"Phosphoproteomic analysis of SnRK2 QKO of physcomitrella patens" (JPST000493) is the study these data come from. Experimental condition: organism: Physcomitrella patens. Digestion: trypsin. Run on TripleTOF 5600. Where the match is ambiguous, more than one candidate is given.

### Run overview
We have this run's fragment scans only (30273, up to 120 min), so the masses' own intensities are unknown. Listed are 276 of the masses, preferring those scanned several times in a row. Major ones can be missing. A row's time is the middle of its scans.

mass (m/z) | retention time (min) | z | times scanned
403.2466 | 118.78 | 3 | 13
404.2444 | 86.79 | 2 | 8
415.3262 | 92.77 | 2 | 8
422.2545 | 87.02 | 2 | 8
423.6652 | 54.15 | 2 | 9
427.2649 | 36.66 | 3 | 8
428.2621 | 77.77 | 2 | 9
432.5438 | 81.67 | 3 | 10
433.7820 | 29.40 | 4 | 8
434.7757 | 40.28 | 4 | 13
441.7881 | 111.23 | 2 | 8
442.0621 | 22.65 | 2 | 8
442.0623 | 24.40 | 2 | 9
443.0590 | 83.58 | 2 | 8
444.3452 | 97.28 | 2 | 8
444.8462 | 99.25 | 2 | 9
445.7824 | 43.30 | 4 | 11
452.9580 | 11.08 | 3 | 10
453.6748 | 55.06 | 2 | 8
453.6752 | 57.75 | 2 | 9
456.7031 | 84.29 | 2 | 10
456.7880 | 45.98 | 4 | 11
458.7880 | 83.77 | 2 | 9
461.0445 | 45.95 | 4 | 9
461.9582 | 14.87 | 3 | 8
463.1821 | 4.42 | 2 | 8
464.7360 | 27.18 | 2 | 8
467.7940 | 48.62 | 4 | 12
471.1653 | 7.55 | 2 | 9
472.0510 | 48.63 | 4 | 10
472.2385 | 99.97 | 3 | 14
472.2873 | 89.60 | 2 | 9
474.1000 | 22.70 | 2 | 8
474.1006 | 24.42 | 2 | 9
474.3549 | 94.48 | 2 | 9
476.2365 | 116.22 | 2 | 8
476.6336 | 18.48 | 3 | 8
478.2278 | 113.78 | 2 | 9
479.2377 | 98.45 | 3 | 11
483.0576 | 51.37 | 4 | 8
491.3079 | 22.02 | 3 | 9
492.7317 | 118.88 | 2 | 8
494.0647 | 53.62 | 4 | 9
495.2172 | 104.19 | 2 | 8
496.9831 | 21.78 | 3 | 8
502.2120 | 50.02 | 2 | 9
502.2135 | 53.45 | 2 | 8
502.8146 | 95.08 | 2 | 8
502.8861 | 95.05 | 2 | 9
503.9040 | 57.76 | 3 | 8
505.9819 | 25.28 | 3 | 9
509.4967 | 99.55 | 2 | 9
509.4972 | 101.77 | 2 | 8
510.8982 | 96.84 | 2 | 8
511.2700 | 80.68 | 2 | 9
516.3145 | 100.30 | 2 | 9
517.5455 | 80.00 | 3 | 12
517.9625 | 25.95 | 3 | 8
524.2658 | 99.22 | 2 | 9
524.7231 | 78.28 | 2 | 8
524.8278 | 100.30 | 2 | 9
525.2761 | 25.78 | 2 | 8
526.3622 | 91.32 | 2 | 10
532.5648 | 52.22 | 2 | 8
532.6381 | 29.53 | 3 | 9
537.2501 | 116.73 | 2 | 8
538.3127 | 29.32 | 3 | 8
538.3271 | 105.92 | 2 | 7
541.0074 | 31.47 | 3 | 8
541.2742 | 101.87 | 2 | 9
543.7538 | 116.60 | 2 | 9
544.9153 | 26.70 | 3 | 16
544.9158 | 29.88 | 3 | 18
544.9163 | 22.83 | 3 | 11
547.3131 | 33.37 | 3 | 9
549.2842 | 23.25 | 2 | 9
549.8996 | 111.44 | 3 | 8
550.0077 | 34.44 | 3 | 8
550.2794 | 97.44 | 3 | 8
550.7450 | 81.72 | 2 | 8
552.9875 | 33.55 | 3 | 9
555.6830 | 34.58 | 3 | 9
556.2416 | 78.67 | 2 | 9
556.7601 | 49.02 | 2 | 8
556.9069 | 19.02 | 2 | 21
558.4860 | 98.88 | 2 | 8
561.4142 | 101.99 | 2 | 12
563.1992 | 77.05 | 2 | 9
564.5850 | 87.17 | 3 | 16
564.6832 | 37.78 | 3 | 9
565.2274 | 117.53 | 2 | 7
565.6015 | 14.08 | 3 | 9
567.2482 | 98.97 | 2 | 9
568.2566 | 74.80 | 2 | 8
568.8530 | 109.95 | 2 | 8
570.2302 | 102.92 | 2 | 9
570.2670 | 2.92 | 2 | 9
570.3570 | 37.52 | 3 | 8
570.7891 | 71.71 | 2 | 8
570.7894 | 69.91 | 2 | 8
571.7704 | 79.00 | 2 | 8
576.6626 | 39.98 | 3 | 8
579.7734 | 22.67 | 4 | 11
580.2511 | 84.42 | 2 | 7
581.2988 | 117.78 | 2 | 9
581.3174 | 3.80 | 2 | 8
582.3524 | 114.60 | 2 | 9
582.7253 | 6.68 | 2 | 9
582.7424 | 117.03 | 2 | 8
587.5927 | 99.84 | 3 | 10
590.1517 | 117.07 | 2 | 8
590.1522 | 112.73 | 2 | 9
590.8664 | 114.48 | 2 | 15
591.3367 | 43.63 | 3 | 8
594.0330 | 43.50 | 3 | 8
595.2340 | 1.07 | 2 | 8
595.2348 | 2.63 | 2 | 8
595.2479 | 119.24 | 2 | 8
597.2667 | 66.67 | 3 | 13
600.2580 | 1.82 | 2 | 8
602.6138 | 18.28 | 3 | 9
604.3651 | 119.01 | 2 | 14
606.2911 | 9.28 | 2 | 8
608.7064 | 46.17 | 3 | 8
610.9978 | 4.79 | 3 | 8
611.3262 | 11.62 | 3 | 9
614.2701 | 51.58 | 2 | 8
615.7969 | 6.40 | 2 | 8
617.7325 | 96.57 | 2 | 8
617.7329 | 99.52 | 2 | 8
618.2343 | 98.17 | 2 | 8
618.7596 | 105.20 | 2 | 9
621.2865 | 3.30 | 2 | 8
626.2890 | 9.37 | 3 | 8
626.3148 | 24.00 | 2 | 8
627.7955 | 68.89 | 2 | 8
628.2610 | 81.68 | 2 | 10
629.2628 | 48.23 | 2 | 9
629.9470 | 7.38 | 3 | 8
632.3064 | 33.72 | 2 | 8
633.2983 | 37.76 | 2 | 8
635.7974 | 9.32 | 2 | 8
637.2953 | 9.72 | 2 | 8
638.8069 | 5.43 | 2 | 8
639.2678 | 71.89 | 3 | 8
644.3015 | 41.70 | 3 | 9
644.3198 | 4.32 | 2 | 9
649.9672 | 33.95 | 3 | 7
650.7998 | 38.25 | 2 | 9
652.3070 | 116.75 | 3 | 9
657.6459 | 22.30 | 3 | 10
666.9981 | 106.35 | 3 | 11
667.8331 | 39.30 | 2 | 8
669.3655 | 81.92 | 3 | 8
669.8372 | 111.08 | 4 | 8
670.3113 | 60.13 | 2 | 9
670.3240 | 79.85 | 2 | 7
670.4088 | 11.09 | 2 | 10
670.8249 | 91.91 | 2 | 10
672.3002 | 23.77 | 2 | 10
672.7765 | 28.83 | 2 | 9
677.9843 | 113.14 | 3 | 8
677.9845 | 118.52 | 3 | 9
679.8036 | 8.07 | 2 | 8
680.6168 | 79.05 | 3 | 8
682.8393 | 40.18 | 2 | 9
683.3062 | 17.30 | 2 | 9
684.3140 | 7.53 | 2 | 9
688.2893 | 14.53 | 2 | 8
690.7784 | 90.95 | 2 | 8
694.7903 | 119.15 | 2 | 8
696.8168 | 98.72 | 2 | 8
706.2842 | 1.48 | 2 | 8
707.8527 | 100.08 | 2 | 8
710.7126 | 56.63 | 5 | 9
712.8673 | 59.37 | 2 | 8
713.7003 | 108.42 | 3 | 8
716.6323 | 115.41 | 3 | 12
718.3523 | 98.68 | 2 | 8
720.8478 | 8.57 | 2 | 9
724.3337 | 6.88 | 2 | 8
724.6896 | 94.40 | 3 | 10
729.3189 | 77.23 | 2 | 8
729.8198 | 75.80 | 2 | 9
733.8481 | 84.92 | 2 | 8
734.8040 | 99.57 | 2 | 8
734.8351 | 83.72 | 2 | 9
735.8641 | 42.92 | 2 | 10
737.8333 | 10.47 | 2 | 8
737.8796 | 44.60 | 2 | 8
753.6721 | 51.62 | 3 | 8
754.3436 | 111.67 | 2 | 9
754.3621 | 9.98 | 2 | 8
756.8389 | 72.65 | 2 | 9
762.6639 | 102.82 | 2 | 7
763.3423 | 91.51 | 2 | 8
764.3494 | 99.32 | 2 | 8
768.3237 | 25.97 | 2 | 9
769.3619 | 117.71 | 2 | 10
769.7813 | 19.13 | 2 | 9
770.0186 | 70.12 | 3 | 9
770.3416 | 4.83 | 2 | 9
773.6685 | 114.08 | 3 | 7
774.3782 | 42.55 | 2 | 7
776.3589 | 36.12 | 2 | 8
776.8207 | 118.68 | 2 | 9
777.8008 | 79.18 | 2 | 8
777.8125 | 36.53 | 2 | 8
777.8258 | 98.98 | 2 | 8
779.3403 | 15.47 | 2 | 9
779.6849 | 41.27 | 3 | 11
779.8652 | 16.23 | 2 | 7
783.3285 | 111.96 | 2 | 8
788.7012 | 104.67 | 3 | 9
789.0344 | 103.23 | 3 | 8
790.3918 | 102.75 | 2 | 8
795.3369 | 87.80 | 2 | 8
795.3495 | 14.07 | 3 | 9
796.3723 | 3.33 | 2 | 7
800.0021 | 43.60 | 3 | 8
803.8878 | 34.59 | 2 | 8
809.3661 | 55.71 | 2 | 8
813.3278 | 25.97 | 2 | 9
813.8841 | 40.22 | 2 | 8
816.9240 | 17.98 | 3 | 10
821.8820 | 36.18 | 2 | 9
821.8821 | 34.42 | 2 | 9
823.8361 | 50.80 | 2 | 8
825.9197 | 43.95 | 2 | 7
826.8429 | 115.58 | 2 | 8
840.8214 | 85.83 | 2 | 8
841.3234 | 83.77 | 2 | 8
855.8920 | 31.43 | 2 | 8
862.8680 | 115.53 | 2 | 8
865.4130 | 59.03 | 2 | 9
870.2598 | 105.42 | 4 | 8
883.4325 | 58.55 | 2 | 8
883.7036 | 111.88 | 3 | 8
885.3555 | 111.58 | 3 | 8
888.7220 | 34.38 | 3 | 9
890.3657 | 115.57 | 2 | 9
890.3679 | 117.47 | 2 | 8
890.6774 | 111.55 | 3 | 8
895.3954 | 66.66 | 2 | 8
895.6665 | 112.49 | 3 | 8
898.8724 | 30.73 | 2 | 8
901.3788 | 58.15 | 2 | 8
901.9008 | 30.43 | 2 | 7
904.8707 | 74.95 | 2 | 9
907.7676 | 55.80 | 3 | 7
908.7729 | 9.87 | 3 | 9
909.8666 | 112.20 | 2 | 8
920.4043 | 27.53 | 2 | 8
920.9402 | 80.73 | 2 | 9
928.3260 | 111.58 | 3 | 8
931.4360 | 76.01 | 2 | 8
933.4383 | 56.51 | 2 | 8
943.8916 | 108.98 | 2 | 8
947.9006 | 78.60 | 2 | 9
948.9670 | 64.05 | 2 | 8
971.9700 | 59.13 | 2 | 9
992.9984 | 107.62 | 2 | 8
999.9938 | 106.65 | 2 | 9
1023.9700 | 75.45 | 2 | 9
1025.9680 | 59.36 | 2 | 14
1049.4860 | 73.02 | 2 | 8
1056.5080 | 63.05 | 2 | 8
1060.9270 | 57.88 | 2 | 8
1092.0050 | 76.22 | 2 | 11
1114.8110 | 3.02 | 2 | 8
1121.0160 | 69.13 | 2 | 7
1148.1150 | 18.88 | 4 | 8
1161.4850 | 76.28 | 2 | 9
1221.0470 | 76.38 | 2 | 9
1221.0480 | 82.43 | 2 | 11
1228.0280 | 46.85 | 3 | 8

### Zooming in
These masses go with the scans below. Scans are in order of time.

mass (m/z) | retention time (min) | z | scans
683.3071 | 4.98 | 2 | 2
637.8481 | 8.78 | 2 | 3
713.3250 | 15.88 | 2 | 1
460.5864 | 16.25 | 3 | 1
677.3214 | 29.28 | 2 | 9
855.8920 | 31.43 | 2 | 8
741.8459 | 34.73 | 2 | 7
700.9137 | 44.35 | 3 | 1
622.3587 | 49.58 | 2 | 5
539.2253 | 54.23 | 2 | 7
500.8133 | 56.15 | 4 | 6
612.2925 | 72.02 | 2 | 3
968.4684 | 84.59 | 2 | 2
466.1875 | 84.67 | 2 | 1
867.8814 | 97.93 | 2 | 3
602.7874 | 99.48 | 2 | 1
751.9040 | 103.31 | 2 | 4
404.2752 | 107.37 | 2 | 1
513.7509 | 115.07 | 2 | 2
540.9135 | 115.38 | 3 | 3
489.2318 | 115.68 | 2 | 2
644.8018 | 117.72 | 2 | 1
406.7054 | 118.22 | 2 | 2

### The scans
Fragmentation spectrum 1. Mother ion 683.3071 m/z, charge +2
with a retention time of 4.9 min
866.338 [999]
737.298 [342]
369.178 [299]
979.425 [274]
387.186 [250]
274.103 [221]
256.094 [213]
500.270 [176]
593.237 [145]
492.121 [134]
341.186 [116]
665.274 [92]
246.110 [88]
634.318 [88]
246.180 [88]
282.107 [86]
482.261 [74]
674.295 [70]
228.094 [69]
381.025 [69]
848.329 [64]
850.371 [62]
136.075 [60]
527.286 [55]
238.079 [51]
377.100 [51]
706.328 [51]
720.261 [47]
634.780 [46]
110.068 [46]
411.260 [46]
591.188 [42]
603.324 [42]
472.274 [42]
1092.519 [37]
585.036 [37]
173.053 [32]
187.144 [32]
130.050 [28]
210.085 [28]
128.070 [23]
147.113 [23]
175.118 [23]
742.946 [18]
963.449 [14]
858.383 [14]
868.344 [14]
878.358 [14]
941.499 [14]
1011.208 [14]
Peptide matches:
- DGTLIPC[+305.0682]DVK	85%
- something unlisted	15%
Assigned peaks:
- y1, 147.113
- b2, 173.053
- a3, 246.110
- y2, 246.180
- b3-H2O, 256.094
- b3, 274.103
- b4-H2O, 369.178
- b4, 387.186
- a5, 472.274
- b5-H2O, 482.261
- b5, 500.270
- precursor-H2O^2+, 674.295
- y5-H2O, 848.329
- y5, 866.338
- y6, 979.425
- y7, 1092.519

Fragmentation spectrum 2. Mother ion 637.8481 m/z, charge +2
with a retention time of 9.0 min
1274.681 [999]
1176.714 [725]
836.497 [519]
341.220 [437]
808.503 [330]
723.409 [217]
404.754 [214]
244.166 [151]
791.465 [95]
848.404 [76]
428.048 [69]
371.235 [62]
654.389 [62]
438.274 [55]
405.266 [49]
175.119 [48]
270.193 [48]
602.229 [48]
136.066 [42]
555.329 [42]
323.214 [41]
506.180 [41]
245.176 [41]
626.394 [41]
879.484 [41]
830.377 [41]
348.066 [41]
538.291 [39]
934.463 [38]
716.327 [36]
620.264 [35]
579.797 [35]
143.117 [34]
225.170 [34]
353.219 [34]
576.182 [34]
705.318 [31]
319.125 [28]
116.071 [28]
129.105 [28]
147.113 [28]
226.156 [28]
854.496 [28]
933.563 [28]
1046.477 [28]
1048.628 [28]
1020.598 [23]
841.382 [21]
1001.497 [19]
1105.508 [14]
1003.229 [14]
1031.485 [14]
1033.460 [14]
Peptide matches:
- RLTPSVS[+79.9663]LPPK	99%
Assigned peaks:
- y1, 147.113
- y2-H2O, 226.156
- y2, 244.166
- b2, 270.193
- y3, 341.220
- b3, 371.235
- b5-NH3, 538.291
- b5, 555.329
- b6, 654.389
- b7-H3PO4, 723.409
- b8-H3PO4, 836.497
- b9-H3PO4, 933.563
- b8, 934.463
- y10-H3PO4, 1020.598
- precursor, 1274.681

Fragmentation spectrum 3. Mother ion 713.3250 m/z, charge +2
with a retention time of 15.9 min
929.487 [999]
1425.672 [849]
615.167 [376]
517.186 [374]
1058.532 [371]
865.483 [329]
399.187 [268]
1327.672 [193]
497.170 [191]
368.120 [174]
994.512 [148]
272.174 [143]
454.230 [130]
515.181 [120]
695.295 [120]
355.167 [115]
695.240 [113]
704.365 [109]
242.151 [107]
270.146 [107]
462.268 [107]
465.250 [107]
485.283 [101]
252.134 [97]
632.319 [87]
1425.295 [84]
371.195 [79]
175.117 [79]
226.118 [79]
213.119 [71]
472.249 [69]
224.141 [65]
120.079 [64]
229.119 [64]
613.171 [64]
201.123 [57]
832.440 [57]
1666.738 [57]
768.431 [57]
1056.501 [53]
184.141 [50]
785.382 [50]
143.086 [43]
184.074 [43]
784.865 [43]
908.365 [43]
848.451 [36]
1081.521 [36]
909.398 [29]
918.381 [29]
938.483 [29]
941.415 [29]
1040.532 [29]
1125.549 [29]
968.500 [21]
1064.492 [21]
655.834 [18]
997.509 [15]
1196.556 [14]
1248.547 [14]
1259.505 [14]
Peptide matches:
- S[+79.9663]TVEPSLM[+15.9949]NVPR	65%
- ST[+79.9663]VEPSLM[+15.9949]NVPR	30%
The doubt is over which residue is modified.
Assigned peaks for the first candidate:
- y1, 175.117
- b3-H3PO4, 270.146
- y2, 272.174
- b3, 368.120
- b4-H3PO4, 399.187
- y8^2+, 465.250
- y4, 485.283
- b4, 497.170
- y5, 632.319
- y7, 832.440
- y8, 929.487
- y9-H2O, 1040.532
- b10-H3PO4, 1056.501
- y9, 1058.532

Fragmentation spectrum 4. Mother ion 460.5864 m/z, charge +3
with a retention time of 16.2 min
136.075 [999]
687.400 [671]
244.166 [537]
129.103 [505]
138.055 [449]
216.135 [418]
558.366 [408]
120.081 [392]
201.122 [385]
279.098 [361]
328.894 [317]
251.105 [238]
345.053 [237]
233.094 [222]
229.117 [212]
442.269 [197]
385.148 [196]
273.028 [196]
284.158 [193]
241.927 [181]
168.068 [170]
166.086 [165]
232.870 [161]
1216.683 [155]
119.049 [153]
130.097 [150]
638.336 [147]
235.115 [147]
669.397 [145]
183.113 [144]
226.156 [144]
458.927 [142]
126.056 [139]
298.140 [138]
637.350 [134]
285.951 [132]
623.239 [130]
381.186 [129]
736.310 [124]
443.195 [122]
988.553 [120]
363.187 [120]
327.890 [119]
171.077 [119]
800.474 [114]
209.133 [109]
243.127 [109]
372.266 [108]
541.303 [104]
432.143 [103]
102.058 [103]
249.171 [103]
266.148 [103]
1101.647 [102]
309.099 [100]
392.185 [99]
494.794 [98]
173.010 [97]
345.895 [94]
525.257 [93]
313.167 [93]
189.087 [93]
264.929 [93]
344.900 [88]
Peptide matches:
- YDLSTIEVSKPK	99%
Assigned peaks:
- y1-H2O, 129.103
- immonium Y, 136.075
- y2-H2O, 226.156
- y2, 244.166
- a2, 251.105
- b2, 279.098
- y3, 372.266
- b3, 392.185
- y4-NH3, 442.269
- y9^2+, 494.794
- y5, 558.366
- y6-H2O, 669.397
- y6, 687.400
- y7, 800.474
- y9, 988.553
- y10, 1101.647
- y11, 1216.683

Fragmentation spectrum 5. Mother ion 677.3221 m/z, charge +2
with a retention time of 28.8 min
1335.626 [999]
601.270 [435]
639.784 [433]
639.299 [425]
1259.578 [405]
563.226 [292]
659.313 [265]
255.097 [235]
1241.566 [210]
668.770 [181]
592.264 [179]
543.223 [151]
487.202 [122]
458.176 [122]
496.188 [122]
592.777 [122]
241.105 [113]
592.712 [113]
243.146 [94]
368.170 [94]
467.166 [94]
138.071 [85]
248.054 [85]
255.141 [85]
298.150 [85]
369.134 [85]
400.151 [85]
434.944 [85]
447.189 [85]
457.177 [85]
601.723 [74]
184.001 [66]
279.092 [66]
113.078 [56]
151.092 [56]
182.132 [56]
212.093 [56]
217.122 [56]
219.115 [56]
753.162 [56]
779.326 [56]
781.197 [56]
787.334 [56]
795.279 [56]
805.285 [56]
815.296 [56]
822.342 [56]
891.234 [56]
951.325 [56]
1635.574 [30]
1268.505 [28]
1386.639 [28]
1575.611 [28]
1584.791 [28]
Peptide matches: no peptide assigned

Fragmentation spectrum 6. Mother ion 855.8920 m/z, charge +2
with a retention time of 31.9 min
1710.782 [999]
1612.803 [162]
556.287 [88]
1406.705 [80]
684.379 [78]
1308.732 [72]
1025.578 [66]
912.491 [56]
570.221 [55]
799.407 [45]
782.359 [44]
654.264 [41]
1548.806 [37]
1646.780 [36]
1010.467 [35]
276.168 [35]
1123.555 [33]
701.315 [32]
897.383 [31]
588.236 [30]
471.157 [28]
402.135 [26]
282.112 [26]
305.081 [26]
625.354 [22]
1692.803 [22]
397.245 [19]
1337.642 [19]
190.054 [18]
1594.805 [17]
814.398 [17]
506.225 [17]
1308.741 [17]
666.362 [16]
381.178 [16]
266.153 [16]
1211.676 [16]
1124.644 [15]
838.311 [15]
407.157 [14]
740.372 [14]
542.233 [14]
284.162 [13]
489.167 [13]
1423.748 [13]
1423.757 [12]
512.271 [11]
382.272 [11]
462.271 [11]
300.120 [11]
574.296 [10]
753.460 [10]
Peptide matches:
- [+42.0106]-M[+15.9949]DPSVLLDKPNS[+79.9663]TR	98%
Assigned peaks:
- b1, 190.054
- int(PSV-H2O), 266.153
- y2, 276.168
- int(DPS-H2O), 282.112
- int(PSV), 284.162
- int(DPS), 300.120
- b2, 305.081
- int(PSVL), 397.245
- b3, 402.135
- b4-H2O, 471.157
- b4, 489.167
- y5-H3PO4, 556.287
- b5-H2O, 570.221
- b5, 588.236
- int(PSVLLD), 625.354
- y5, 654.264
- y6-H3PO4, 684.379
- b6, 701.315
- y6, 782.359
- y7-H3PO4, 799.407
- b7, 814.398
- y7, 897.383
- y8-H3PO4, 912.491
- y8, 1010.467
- y9-H3PO4, 1025.578
- y9, 1123.555
- y10-H3PO4, 1124.644
- y11-H3PO4, 1211.676
- y12-H3PO4, 1308.732
- b12-H3PO4, 1337.642
- y12, 1406.705
- y13-H3PO4, 1423.757
- precursor, 1710.782

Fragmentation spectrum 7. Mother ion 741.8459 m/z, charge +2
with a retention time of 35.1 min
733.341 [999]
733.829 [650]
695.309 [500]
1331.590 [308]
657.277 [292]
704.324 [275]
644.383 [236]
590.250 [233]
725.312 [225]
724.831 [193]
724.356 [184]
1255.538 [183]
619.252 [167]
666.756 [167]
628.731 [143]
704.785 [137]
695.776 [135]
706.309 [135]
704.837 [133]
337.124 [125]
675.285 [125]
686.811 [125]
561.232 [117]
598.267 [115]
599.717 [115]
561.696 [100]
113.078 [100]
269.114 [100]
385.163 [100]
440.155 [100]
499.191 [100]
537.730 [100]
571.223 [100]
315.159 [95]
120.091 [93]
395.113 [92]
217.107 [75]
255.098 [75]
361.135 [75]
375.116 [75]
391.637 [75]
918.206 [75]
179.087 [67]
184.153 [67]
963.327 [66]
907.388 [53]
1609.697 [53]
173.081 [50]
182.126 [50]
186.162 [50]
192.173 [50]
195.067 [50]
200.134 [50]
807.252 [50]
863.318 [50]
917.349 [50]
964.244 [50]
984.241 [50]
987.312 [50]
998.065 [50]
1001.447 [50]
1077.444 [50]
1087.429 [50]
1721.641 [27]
Peptide matches: unassigned

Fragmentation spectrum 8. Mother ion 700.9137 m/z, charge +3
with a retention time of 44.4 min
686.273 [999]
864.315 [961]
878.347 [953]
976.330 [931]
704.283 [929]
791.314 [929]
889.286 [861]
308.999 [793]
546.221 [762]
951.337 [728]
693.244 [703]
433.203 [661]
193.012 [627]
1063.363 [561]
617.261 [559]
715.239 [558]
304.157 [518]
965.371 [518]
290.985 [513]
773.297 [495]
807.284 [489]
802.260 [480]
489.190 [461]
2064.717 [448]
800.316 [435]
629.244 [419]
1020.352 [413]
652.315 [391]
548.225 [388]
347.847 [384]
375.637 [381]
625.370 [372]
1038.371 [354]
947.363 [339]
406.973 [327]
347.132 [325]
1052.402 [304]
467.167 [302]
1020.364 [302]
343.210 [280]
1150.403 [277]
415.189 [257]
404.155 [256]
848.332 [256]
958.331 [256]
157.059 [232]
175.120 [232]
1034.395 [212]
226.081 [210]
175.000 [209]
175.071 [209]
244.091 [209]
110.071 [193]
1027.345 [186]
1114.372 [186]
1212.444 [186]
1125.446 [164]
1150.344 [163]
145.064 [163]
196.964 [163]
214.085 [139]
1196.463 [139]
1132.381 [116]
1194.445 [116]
Peptide matches:
- HGFM[+15.9949]GM[+15.9949]GGGSSSSSSS[+79.9663]DEER	90%
- HGFM[+15.9949]GM[+15.9949]GGGSSSSSS[+79.9663]SDEER	10%
The doubt is over which residue is modified.
Assigned peaks for the first candidate:
- immonium H, 110.071
- int(SS-H2O), 157.059
- int(SS), 175.071
- y1, 175.120
- y2, 304.157
- b6^2+, 347.132
- b7^2+, 375.637
- b8^2+, 404.155
- y3-H2O, 415.189
- y3, 433.203
- b10-H2O^2+, 467.167
- b4, 489.190
- b5, 546.221
- y4, 548.225
- y5-H3PO4, 617.261
- b6-CH4SO, 629.244
- b7-CH4SO, 686.273
- b6, 693.244
- y6-H3PO4, 704.283
- y5, 715.239
- y7-H3PO4, 791.314
- b9-CH4SO, 800.316
- y6, 802.260
- b8, 807.284
- b9, 864.315
- y8-H3PO4, 878.347
- y7, 889.286
- b10, 951.337
- y8-H2O, 958.331
- y9-H3PO4, 965.371
- y8, 976.330
- b11-H2O, 1020.364
- b11, 1038.371
- y10-H3PO4, 1052.402
- y9, 1063.363
- y10-H2O, 1132.381
- y10, 1150.403
- b13-H2O, 1194.445
- y12-H3PO4, 1196.463
- b13, 1212.444

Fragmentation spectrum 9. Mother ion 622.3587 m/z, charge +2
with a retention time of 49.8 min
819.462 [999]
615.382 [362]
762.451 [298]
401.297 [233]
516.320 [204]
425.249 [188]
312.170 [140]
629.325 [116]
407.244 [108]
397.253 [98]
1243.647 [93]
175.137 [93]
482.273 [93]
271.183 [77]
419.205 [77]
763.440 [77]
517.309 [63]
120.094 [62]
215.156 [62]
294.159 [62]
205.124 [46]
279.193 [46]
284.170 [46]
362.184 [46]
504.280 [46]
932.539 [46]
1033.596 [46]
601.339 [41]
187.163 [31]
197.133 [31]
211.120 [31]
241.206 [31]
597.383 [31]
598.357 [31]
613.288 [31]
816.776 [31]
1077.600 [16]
Peptide matches:
- [-17.0265]-QVTLGFVDLLR	99%
Assigned peaks:
- y4, 516.320
- y9^2+, 517.309
- y5-H2O, 597.383
- y5-NH3, 598.357
- y5, 615.382
- b6, 629.325
- y6, 762.451
- y7, 819.462
- y8, 932.539
- y9, 1033.596

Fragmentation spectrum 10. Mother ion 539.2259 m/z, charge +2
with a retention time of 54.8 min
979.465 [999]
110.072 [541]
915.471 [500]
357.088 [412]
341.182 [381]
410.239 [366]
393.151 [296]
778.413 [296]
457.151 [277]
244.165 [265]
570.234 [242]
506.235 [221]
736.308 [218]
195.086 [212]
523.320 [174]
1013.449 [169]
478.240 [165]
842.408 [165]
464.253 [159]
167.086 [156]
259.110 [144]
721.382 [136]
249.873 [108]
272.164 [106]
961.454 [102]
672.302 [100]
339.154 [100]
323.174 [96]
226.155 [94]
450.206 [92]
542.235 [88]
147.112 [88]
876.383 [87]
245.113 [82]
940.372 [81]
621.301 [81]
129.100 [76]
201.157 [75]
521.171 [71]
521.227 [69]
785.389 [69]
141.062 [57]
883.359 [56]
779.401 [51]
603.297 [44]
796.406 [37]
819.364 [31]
Peptide matches:
- HGM[+15.9949]DLPS[+79.9663]PK	99%
Assigned peaks:
- immonium H, 110.072
- y1-H2O, 129.100
- y1, 147.112
- b2, 195.086
- y2-H2O, 226.155
- y2, 244.165
- y3-H2O, 393.151
- y4-H3PO4, 410.239
- b4, 457.151
- b5-CH4SO, 506.235
- y5-H3PO4, 523.320
- a5, 542.235
- b5, 570.234
- y5-H2O, 603.297
- y5, 621.301
- b7-H3PO4, 736.308
- y7-H3PO4, 785.389
- y7-CH4SO, 819.364
- y8-H3PO4, 842.408
- y8-CH4SO, 876.383
- y7, 883.359
- y8, 940.372

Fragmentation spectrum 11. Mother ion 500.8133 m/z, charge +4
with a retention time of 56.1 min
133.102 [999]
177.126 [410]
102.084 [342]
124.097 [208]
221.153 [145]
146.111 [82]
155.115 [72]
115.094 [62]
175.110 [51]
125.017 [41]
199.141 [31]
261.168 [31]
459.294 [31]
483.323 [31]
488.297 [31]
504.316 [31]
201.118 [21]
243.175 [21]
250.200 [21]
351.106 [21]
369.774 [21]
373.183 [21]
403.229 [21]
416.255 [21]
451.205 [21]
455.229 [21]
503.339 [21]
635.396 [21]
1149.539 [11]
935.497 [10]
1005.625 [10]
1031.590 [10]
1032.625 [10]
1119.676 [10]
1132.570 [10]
Peptide matches: unidentified

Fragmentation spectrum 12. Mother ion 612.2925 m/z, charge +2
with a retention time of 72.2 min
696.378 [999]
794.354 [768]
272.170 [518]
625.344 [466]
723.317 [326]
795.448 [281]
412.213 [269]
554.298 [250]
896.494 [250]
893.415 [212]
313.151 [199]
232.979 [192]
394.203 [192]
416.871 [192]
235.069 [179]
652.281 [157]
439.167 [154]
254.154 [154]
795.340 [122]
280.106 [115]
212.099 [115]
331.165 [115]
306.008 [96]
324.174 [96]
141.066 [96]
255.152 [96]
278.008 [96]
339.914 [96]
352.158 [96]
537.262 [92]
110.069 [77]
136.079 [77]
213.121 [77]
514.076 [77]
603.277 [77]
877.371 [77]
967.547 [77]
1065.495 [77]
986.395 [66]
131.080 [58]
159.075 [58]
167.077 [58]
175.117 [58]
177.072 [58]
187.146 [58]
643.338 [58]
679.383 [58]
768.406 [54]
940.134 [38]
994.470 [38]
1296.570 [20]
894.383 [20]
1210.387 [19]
Peptide matches:
- GTATVAANVS[+79.9663]PR	99%
Assigned peaks:
- a2, 131.080
- b2-H2O, 141.066
- b2, 159.075
- y1, 175.117
- b3-H2O, 212.099
- y2, 272.170
- b4-H2O, 313.151
- b4, 331.165
- b5-H2O, 412.213
- y3, 439.167
- b7-H2O, 554.298
- precursor-H2O^2+, 603.277
- y6-H3PO4, 625.344
- y5, 652.281
- y7-H3PO4, 696.378
- y6, 723.317
- y7, 794.354
- y8-H3PO4, 795.448
- y8, 893.415
- y9-H3PO4, 896.494
- y10-H3PO4, 967.547
- y9, 994.470
- y10, 1065.495

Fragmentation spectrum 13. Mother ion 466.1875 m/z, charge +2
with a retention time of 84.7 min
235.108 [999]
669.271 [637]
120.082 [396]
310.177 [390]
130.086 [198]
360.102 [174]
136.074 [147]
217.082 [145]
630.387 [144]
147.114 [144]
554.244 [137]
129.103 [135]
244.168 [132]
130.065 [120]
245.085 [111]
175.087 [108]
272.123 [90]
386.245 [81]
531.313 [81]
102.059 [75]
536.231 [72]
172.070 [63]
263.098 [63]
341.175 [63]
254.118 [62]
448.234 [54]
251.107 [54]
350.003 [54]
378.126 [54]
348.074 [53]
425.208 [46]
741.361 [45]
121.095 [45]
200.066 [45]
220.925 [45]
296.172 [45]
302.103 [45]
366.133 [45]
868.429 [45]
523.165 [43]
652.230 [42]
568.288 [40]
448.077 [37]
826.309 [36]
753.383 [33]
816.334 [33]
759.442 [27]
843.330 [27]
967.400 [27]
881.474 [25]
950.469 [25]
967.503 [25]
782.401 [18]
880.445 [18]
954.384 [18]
Peptide matches:
- DFDEDYK	99%
Assigned peaks:
- immonium F, 120.082
- y1-H2O, 129.103
- y1-NH3, 130.086
- immonium Y, 136.074
- y1, 147.114
- a2, 235.108
- b2, 263.098
- y2, 310.177
- int(DED), 360.102
- b3, 378.126
- y3, 425.208
- int(DEDY), 523.165
- y4-H2O, 536.231
- y4, 554.244
- y5, 669.271
- y6, 816.334

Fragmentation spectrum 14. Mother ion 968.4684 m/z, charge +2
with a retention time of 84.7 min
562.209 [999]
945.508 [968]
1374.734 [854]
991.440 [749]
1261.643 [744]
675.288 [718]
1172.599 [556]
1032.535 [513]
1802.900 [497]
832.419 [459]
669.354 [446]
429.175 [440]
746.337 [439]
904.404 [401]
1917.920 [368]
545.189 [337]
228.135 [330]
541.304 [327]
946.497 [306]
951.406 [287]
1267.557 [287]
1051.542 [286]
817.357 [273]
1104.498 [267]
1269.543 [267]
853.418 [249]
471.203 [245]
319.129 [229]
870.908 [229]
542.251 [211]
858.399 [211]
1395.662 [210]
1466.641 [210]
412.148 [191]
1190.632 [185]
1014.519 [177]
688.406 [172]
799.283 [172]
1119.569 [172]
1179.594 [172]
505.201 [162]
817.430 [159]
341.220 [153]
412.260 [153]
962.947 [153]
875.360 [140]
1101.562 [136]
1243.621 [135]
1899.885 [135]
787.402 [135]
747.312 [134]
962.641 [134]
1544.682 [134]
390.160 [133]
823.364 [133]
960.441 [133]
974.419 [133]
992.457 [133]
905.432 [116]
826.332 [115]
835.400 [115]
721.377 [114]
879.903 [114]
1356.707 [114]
Peptide matches:
- VQLAEQYLSSAALGDANAD	99%
Assigned peaks:
- b2, 228.135
- y3, 319.129
- b3, 341.220
- y4, 390.160
- b4, 412.260
- b5, 541.304
- y6-NH3, 545.189
- y6, 562.209
- b6, 669.354
- y7, 675.288
- y8, 746.337
- y9, 817.357
- b7, 832.419
- y10, 904.404
- b8, 945.508
- y11-NH3, 974.419
- y11, 991.440
- b9-H2O, 1014.519
- b9, 1032.535
- b10-H2O, 1101.562
- y12, 1104.498
- b10, 1119.569
- b11-H2O, 1172.599
- b12-H2O, 1243.621
- b12, 1261.643
- y13, 1267.557
- b13-H2O, 1356.707
- b13, 1374.734
- y14, 1395.662
- b18, 1802.900

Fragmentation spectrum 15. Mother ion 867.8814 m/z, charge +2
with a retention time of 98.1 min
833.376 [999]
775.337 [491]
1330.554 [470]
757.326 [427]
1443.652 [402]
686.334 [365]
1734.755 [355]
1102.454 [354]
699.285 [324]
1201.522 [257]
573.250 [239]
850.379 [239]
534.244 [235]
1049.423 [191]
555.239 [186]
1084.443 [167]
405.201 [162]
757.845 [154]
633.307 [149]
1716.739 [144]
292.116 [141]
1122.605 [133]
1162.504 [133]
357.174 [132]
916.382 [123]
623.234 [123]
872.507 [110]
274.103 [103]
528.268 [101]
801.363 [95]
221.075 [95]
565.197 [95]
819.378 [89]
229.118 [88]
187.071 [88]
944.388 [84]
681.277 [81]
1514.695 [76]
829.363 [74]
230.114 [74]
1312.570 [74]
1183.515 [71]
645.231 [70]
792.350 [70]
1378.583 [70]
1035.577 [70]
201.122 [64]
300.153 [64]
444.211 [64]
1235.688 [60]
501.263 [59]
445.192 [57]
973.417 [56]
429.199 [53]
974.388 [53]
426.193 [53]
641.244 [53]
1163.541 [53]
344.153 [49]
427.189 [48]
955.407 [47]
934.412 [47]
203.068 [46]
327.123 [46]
Peptide matches:
- DLQSEIDDGEVEIADS	99%
Assigned peaks:
- int(GE), 187.071
- a2, 201.122
- y2-H2O, 203.068
- y2, 221.075
- b2, 229.118
- y3-H2O, 274.103
- y3, 292.116
- int(IAD), 300.153
- b3, 357.174
- y4, 405.201
- b4-H2O, 426.193
- b4-NH3, 427.189
- int(EIAD), 429.199
- b4, 444.211
- int(SEID), 445.192
- y5, 534.244
- b5-H2O, 555.239
- b5, 573.250
- y6, 633.307
- b6, 686.334
- b7, 801.363
- y8, 819.378
- b8, 916.382
- y9, 934.412
- b9-H2O, 955.407
- b9, 973.417
- y10, 1049.423
- b10-H2O, 1084.443
- b10, 1102.454
- y11, 1162.504
- b11-H2O, 1183.515
- b11, 1201.522
- b12-H2O, 1312.570
- b12, 1330.554
- y13, 1378.583
- b13, 1443.652
- b14, 1514.695
- precursor, 1734.755
Probable second peptide in the scan: SGGLGELSYPIVSDITK, 2+, precursor 868.46. Ions: y8 872.507, y9 1035.577, y10 1122.605, y11 1235.688

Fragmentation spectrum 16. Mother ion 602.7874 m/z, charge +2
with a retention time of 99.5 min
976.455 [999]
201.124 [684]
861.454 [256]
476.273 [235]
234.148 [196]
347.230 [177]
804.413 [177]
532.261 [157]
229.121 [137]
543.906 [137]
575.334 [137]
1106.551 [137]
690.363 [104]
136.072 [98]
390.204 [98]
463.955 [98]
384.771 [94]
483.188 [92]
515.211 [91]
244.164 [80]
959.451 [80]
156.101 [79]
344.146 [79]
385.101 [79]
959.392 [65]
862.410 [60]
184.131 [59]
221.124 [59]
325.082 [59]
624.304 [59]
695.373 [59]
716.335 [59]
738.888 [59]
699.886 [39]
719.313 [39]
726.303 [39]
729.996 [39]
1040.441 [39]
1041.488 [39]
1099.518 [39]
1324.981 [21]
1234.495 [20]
Peptide matches:
- DIDGNDVELSK	99%
Assigned peaks:
- a2, 201.124
- b2, 229.121
- y2, 234.148
- b3, 344.146
- y3, 347.230
- y4, 476.273
- b5, 515.211
- y5, 575.334
- y6, 690.363
- y7, 804.413
- y9-NH3, 959.451
- y9, 976.455
- b10-H2O, 1040.441

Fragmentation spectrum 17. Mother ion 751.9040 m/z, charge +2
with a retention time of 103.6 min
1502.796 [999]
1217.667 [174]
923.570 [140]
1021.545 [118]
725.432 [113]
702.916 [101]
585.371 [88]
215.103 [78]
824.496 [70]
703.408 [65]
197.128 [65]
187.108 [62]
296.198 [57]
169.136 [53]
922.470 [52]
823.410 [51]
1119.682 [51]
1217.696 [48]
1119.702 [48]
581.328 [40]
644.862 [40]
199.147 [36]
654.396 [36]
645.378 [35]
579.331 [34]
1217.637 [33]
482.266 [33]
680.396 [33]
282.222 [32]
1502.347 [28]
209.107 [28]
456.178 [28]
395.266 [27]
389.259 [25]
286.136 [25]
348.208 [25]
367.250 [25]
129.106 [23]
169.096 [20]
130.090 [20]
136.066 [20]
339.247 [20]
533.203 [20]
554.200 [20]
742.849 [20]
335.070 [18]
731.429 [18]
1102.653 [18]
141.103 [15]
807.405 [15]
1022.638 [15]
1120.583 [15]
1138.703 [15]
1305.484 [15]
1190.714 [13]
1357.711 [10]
Peptide matches:
- DVAPVVVAS[+79.9663]PVNKK	99%
Assigned peaks:
- int(AP-CO), 141.103
- int(AP), 169.096
- a2, 187.108
- int(PV), 197.128
- b2, 215.103
- b3, 286.136
- int(PVV), 296.198
- int(PVVV), 395.266
- b5, 482.266
- b6, 581.328
- y5, 585.371
- y12^2+, 644.862
- y6-H3PO4, 654.396
- b7, 680.396
- precursor-H3PO4^2+, 702.916
- y7-H3PO4, 725.432
- y7, 823.410
- y8-H3PO4, 824.496
- y8, 922.470
- y9-H3PO4, 923.570
- y9, 1021.545
- y10-H3PO4, 1022.638
- y11-H3PO4, 1119.682
- y12-H3PO4, 1190.714
- y11, 1217.667
- precursor, 1502.796

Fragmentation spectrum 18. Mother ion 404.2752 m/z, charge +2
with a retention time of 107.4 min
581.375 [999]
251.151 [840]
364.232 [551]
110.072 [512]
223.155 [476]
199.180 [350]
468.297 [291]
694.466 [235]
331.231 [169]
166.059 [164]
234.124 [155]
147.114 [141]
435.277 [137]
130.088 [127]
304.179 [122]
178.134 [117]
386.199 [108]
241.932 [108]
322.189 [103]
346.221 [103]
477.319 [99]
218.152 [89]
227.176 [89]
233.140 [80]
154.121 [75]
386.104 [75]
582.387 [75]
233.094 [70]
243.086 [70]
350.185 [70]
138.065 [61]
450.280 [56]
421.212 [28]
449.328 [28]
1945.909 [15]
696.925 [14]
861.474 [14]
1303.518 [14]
Peptide matches:
- LIIHIAK	99%
Assigned peaks:
- immonium H, 110.072
- y1-NH3, 130.088
- y1, 147.114
- a2, 199.180
- y2, 218.152
- int(IH-CO), 223.155
- b2, 227.176
- int(IH), 251.151
- int(HIA), 322.189
- y3, 331.231
- a4, 449.328
- y4, 468.297
- b4, 477.319
- y5, 581.375
- y6, 694.466

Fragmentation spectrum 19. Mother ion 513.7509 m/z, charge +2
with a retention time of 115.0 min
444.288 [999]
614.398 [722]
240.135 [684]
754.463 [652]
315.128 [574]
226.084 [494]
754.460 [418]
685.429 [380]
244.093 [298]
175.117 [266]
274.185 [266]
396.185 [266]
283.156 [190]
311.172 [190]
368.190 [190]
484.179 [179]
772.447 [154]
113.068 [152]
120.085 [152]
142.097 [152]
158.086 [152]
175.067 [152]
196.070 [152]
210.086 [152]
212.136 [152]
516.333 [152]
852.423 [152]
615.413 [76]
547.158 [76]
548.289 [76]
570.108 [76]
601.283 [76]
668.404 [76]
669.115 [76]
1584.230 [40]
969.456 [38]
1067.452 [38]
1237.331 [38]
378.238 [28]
Peptide matches:
- SSS[+79.9663]AVAGLVR	95%
Assigned peaks:
- b2, 175.067
- y1, 175.117
- b3-H3PO4, 244.093
- y2, 274.185
- b4-H3PO4, 315.128
- y4, 444.288
- y6, 614.398
- y7-NH3, 668.404
- y7, 685.429
- y8, 852.423

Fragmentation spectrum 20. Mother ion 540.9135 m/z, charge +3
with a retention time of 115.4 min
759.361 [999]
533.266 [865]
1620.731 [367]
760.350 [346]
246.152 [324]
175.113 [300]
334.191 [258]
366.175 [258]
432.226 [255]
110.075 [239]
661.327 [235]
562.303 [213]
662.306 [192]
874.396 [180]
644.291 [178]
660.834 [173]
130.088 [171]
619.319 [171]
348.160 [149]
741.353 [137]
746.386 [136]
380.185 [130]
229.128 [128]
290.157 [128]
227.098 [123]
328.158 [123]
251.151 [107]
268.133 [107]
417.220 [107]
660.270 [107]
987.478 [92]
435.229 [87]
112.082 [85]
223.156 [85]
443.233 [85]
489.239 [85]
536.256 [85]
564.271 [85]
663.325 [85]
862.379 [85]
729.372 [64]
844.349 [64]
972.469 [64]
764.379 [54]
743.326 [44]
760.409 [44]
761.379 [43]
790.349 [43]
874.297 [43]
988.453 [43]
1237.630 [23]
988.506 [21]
Peptide matches:
- TTT[+79.9663]IHIDPETGEAR	90%
- TT[+79.9663]TIHIDPETGEAR	5%
The doubt is over which residue is modified.
Assigned peaks for the first candidate:
- immonium H, 110.075
- int(IH-CO), 223.156
- y2-NH3, 229.128
- y2, 246.152
- int(IH), 251.151
- y7^2+, 380.185
- y4, 432.226
- y5, 533.266
- y11^2+, 619.319
- y6-H2O, 644.291
- y12-H3PO4^2+, 660.834
- y6, 662.306
- y7-H2O, 741.353
- y7, 759.361
- y13^2+, 760.350
- b7-H3PO4, 764.379
- b7-H2O, 844.349
- b7, 862.379
- y8, 874.396
- y9, 987.478
- y11, 1237.630
- precursor, 1620.731

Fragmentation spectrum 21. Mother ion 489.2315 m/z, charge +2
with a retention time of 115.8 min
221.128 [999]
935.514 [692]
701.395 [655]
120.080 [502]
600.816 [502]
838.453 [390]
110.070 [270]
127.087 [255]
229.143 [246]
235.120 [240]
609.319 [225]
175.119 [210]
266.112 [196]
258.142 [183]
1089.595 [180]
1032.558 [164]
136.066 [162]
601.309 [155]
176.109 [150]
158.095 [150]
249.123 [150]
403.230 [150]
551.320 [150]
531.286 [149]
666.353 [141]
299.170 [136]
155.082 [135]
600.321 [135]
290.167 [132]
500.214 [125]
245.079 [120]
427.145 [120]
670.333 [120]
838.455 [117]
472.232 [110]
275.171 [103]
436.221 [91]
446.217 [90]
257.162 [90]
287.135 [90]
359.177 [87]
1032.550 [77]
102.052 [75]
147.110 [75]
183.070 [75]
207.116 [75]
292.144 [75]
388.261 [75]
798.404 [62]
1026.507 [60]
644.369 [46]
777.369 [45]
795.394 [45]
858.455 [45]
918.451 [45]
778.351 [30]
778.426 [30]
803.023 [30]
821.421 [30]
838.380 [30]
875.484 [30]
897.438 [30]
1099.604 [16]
Peptide matches:
- [-17.0265]-QAEDYLQK	90%
Assigned peaks:
- y1, 147.110
- a2, 155.082
- y2-H2O, 257.162
- y2-NH3, 258.142
- y2, 275.171
- y3, 388.261
- b4, 427.145
- y4, 551.320
- y5, 666.353
- y6-H2O, 777.369
- y6-NH3, 778.351
- y6, 795.394
Probable second peptide in the scan: TFQGPPHGIQVER, 3+, precursor 489.26. Ions: y1 175.119, b2 249.123, y3 403.230, y4 531.286, y6 701.395, y7 838.455, y8 935.514, y9 1032.558

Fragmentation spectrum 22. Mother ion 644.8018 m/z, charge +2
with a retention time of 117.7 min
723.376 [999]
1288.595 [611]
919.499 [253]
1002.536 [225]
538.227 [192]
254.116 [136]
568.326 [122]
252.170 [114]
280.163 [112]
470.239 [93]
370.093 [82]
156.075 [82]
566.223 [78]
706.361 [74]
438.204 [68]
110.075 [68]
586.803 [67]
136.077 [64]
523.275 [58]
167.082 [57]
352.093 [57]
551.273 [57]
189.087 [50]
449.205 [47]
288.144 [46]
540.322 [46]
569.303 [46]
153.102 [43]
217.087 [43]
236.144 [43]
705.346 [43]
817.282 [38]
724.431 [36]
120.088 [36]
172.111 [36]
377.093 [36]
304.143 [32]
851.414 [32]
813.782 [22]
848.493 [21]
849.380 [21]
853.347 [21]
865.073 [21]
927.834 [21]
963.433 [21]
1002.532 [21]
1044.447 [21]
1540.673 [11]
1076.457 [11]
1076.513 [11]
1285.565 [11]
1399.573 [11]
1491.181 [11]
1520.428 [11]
Peptide matches:
- STT[+79.9663]PVPGVSNLH	98%
Assigned peaks:
- y1, 156.075
- b2, 189.087
- b3-H2O, 352.093
- y4, 470.239
- a5, 538.227
- b5, 566.223
- y5, 569.303
- y7-NH3, 706.361
- y7, 723.376
- y9, 919.499
- y10-H3PO4, 1002.536
- precursor, 1288.595

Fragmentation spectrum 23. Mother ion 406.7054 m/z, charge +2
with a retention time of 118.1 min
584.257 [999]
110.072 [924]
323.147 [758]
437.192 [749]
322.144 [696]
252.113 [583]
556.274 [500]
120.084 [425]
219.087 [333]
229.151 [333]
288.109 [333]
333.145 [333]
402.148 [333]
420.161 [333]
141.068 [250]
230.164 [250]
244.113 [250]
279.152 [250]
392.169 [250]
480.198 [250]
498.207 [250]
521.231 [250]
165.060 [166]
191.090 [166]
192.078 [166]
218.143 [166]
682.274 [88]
Peptide matches:
- NAHNFPL	85%
- something unlisted	15%
Assigned peaks:
- immonium H, 110.072
- immonium F, 120.084
- y2, 229.151
- b3, 323.147
- b4-NH3, 420.161
- b4, 437.192
- b5, 584.257

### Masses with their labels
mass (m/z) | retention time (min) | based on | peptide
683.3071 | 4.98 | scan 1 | DGTLIPC[+305.0682]DVK
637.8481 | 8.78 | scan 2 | RLTPSVS[+79.9663]LPPK
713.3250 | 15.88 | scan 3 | S[+79.9663]TVEPSLM[+15.9949]NVPR (site uncertain)
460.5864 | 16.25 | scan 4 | YDLSTIEVSKPK
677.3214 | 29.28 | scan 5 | unlabelled
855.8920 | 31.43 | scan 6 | [+42.0106]-M[+15.9949]DPSVLLDKPNS[+79.9663]TR
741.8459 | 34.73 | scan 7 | unlabelled
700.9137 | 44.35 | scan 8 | HGFM[+15.9949]GM[+15.9949]GGGSSSSSSS[+79.9663]DEER (site uncertain)
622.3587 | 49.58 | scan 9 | [-17.0265]-QVTLGFVDLLR
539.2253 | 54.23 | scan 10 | HGM[+15.9949]DLPS[+79.9663]PK
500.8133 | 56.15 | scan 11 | unlabelled
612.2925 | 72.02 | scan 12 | GTATVAANVS[+79.9663]PR
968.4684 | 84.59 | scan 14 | VQLAEQYLSSAALGDANAD
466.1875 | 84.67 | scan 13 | DFDEDYK
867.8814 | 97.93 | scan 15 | DLQSEIDDGEVEIADS
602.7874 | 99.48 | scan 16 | DIDGNDVELSK
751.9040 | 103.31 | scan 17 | DVAPVVVAS[+79.9663]PVNKK
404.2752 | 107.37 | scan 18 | LIIHIAK
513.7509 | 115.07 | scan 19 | SSS[+79.9663]AVAGLVR
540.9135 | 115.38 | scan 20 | TTT[+79.9663]IHIDPETGEAR (site uncertain)
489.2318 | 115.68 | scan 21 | [-17.0265]-QAEDYLQK
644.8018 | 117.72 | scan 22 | STT[+79.9663]PVPGVSNLH
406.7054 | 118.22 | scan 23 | NAHNFPL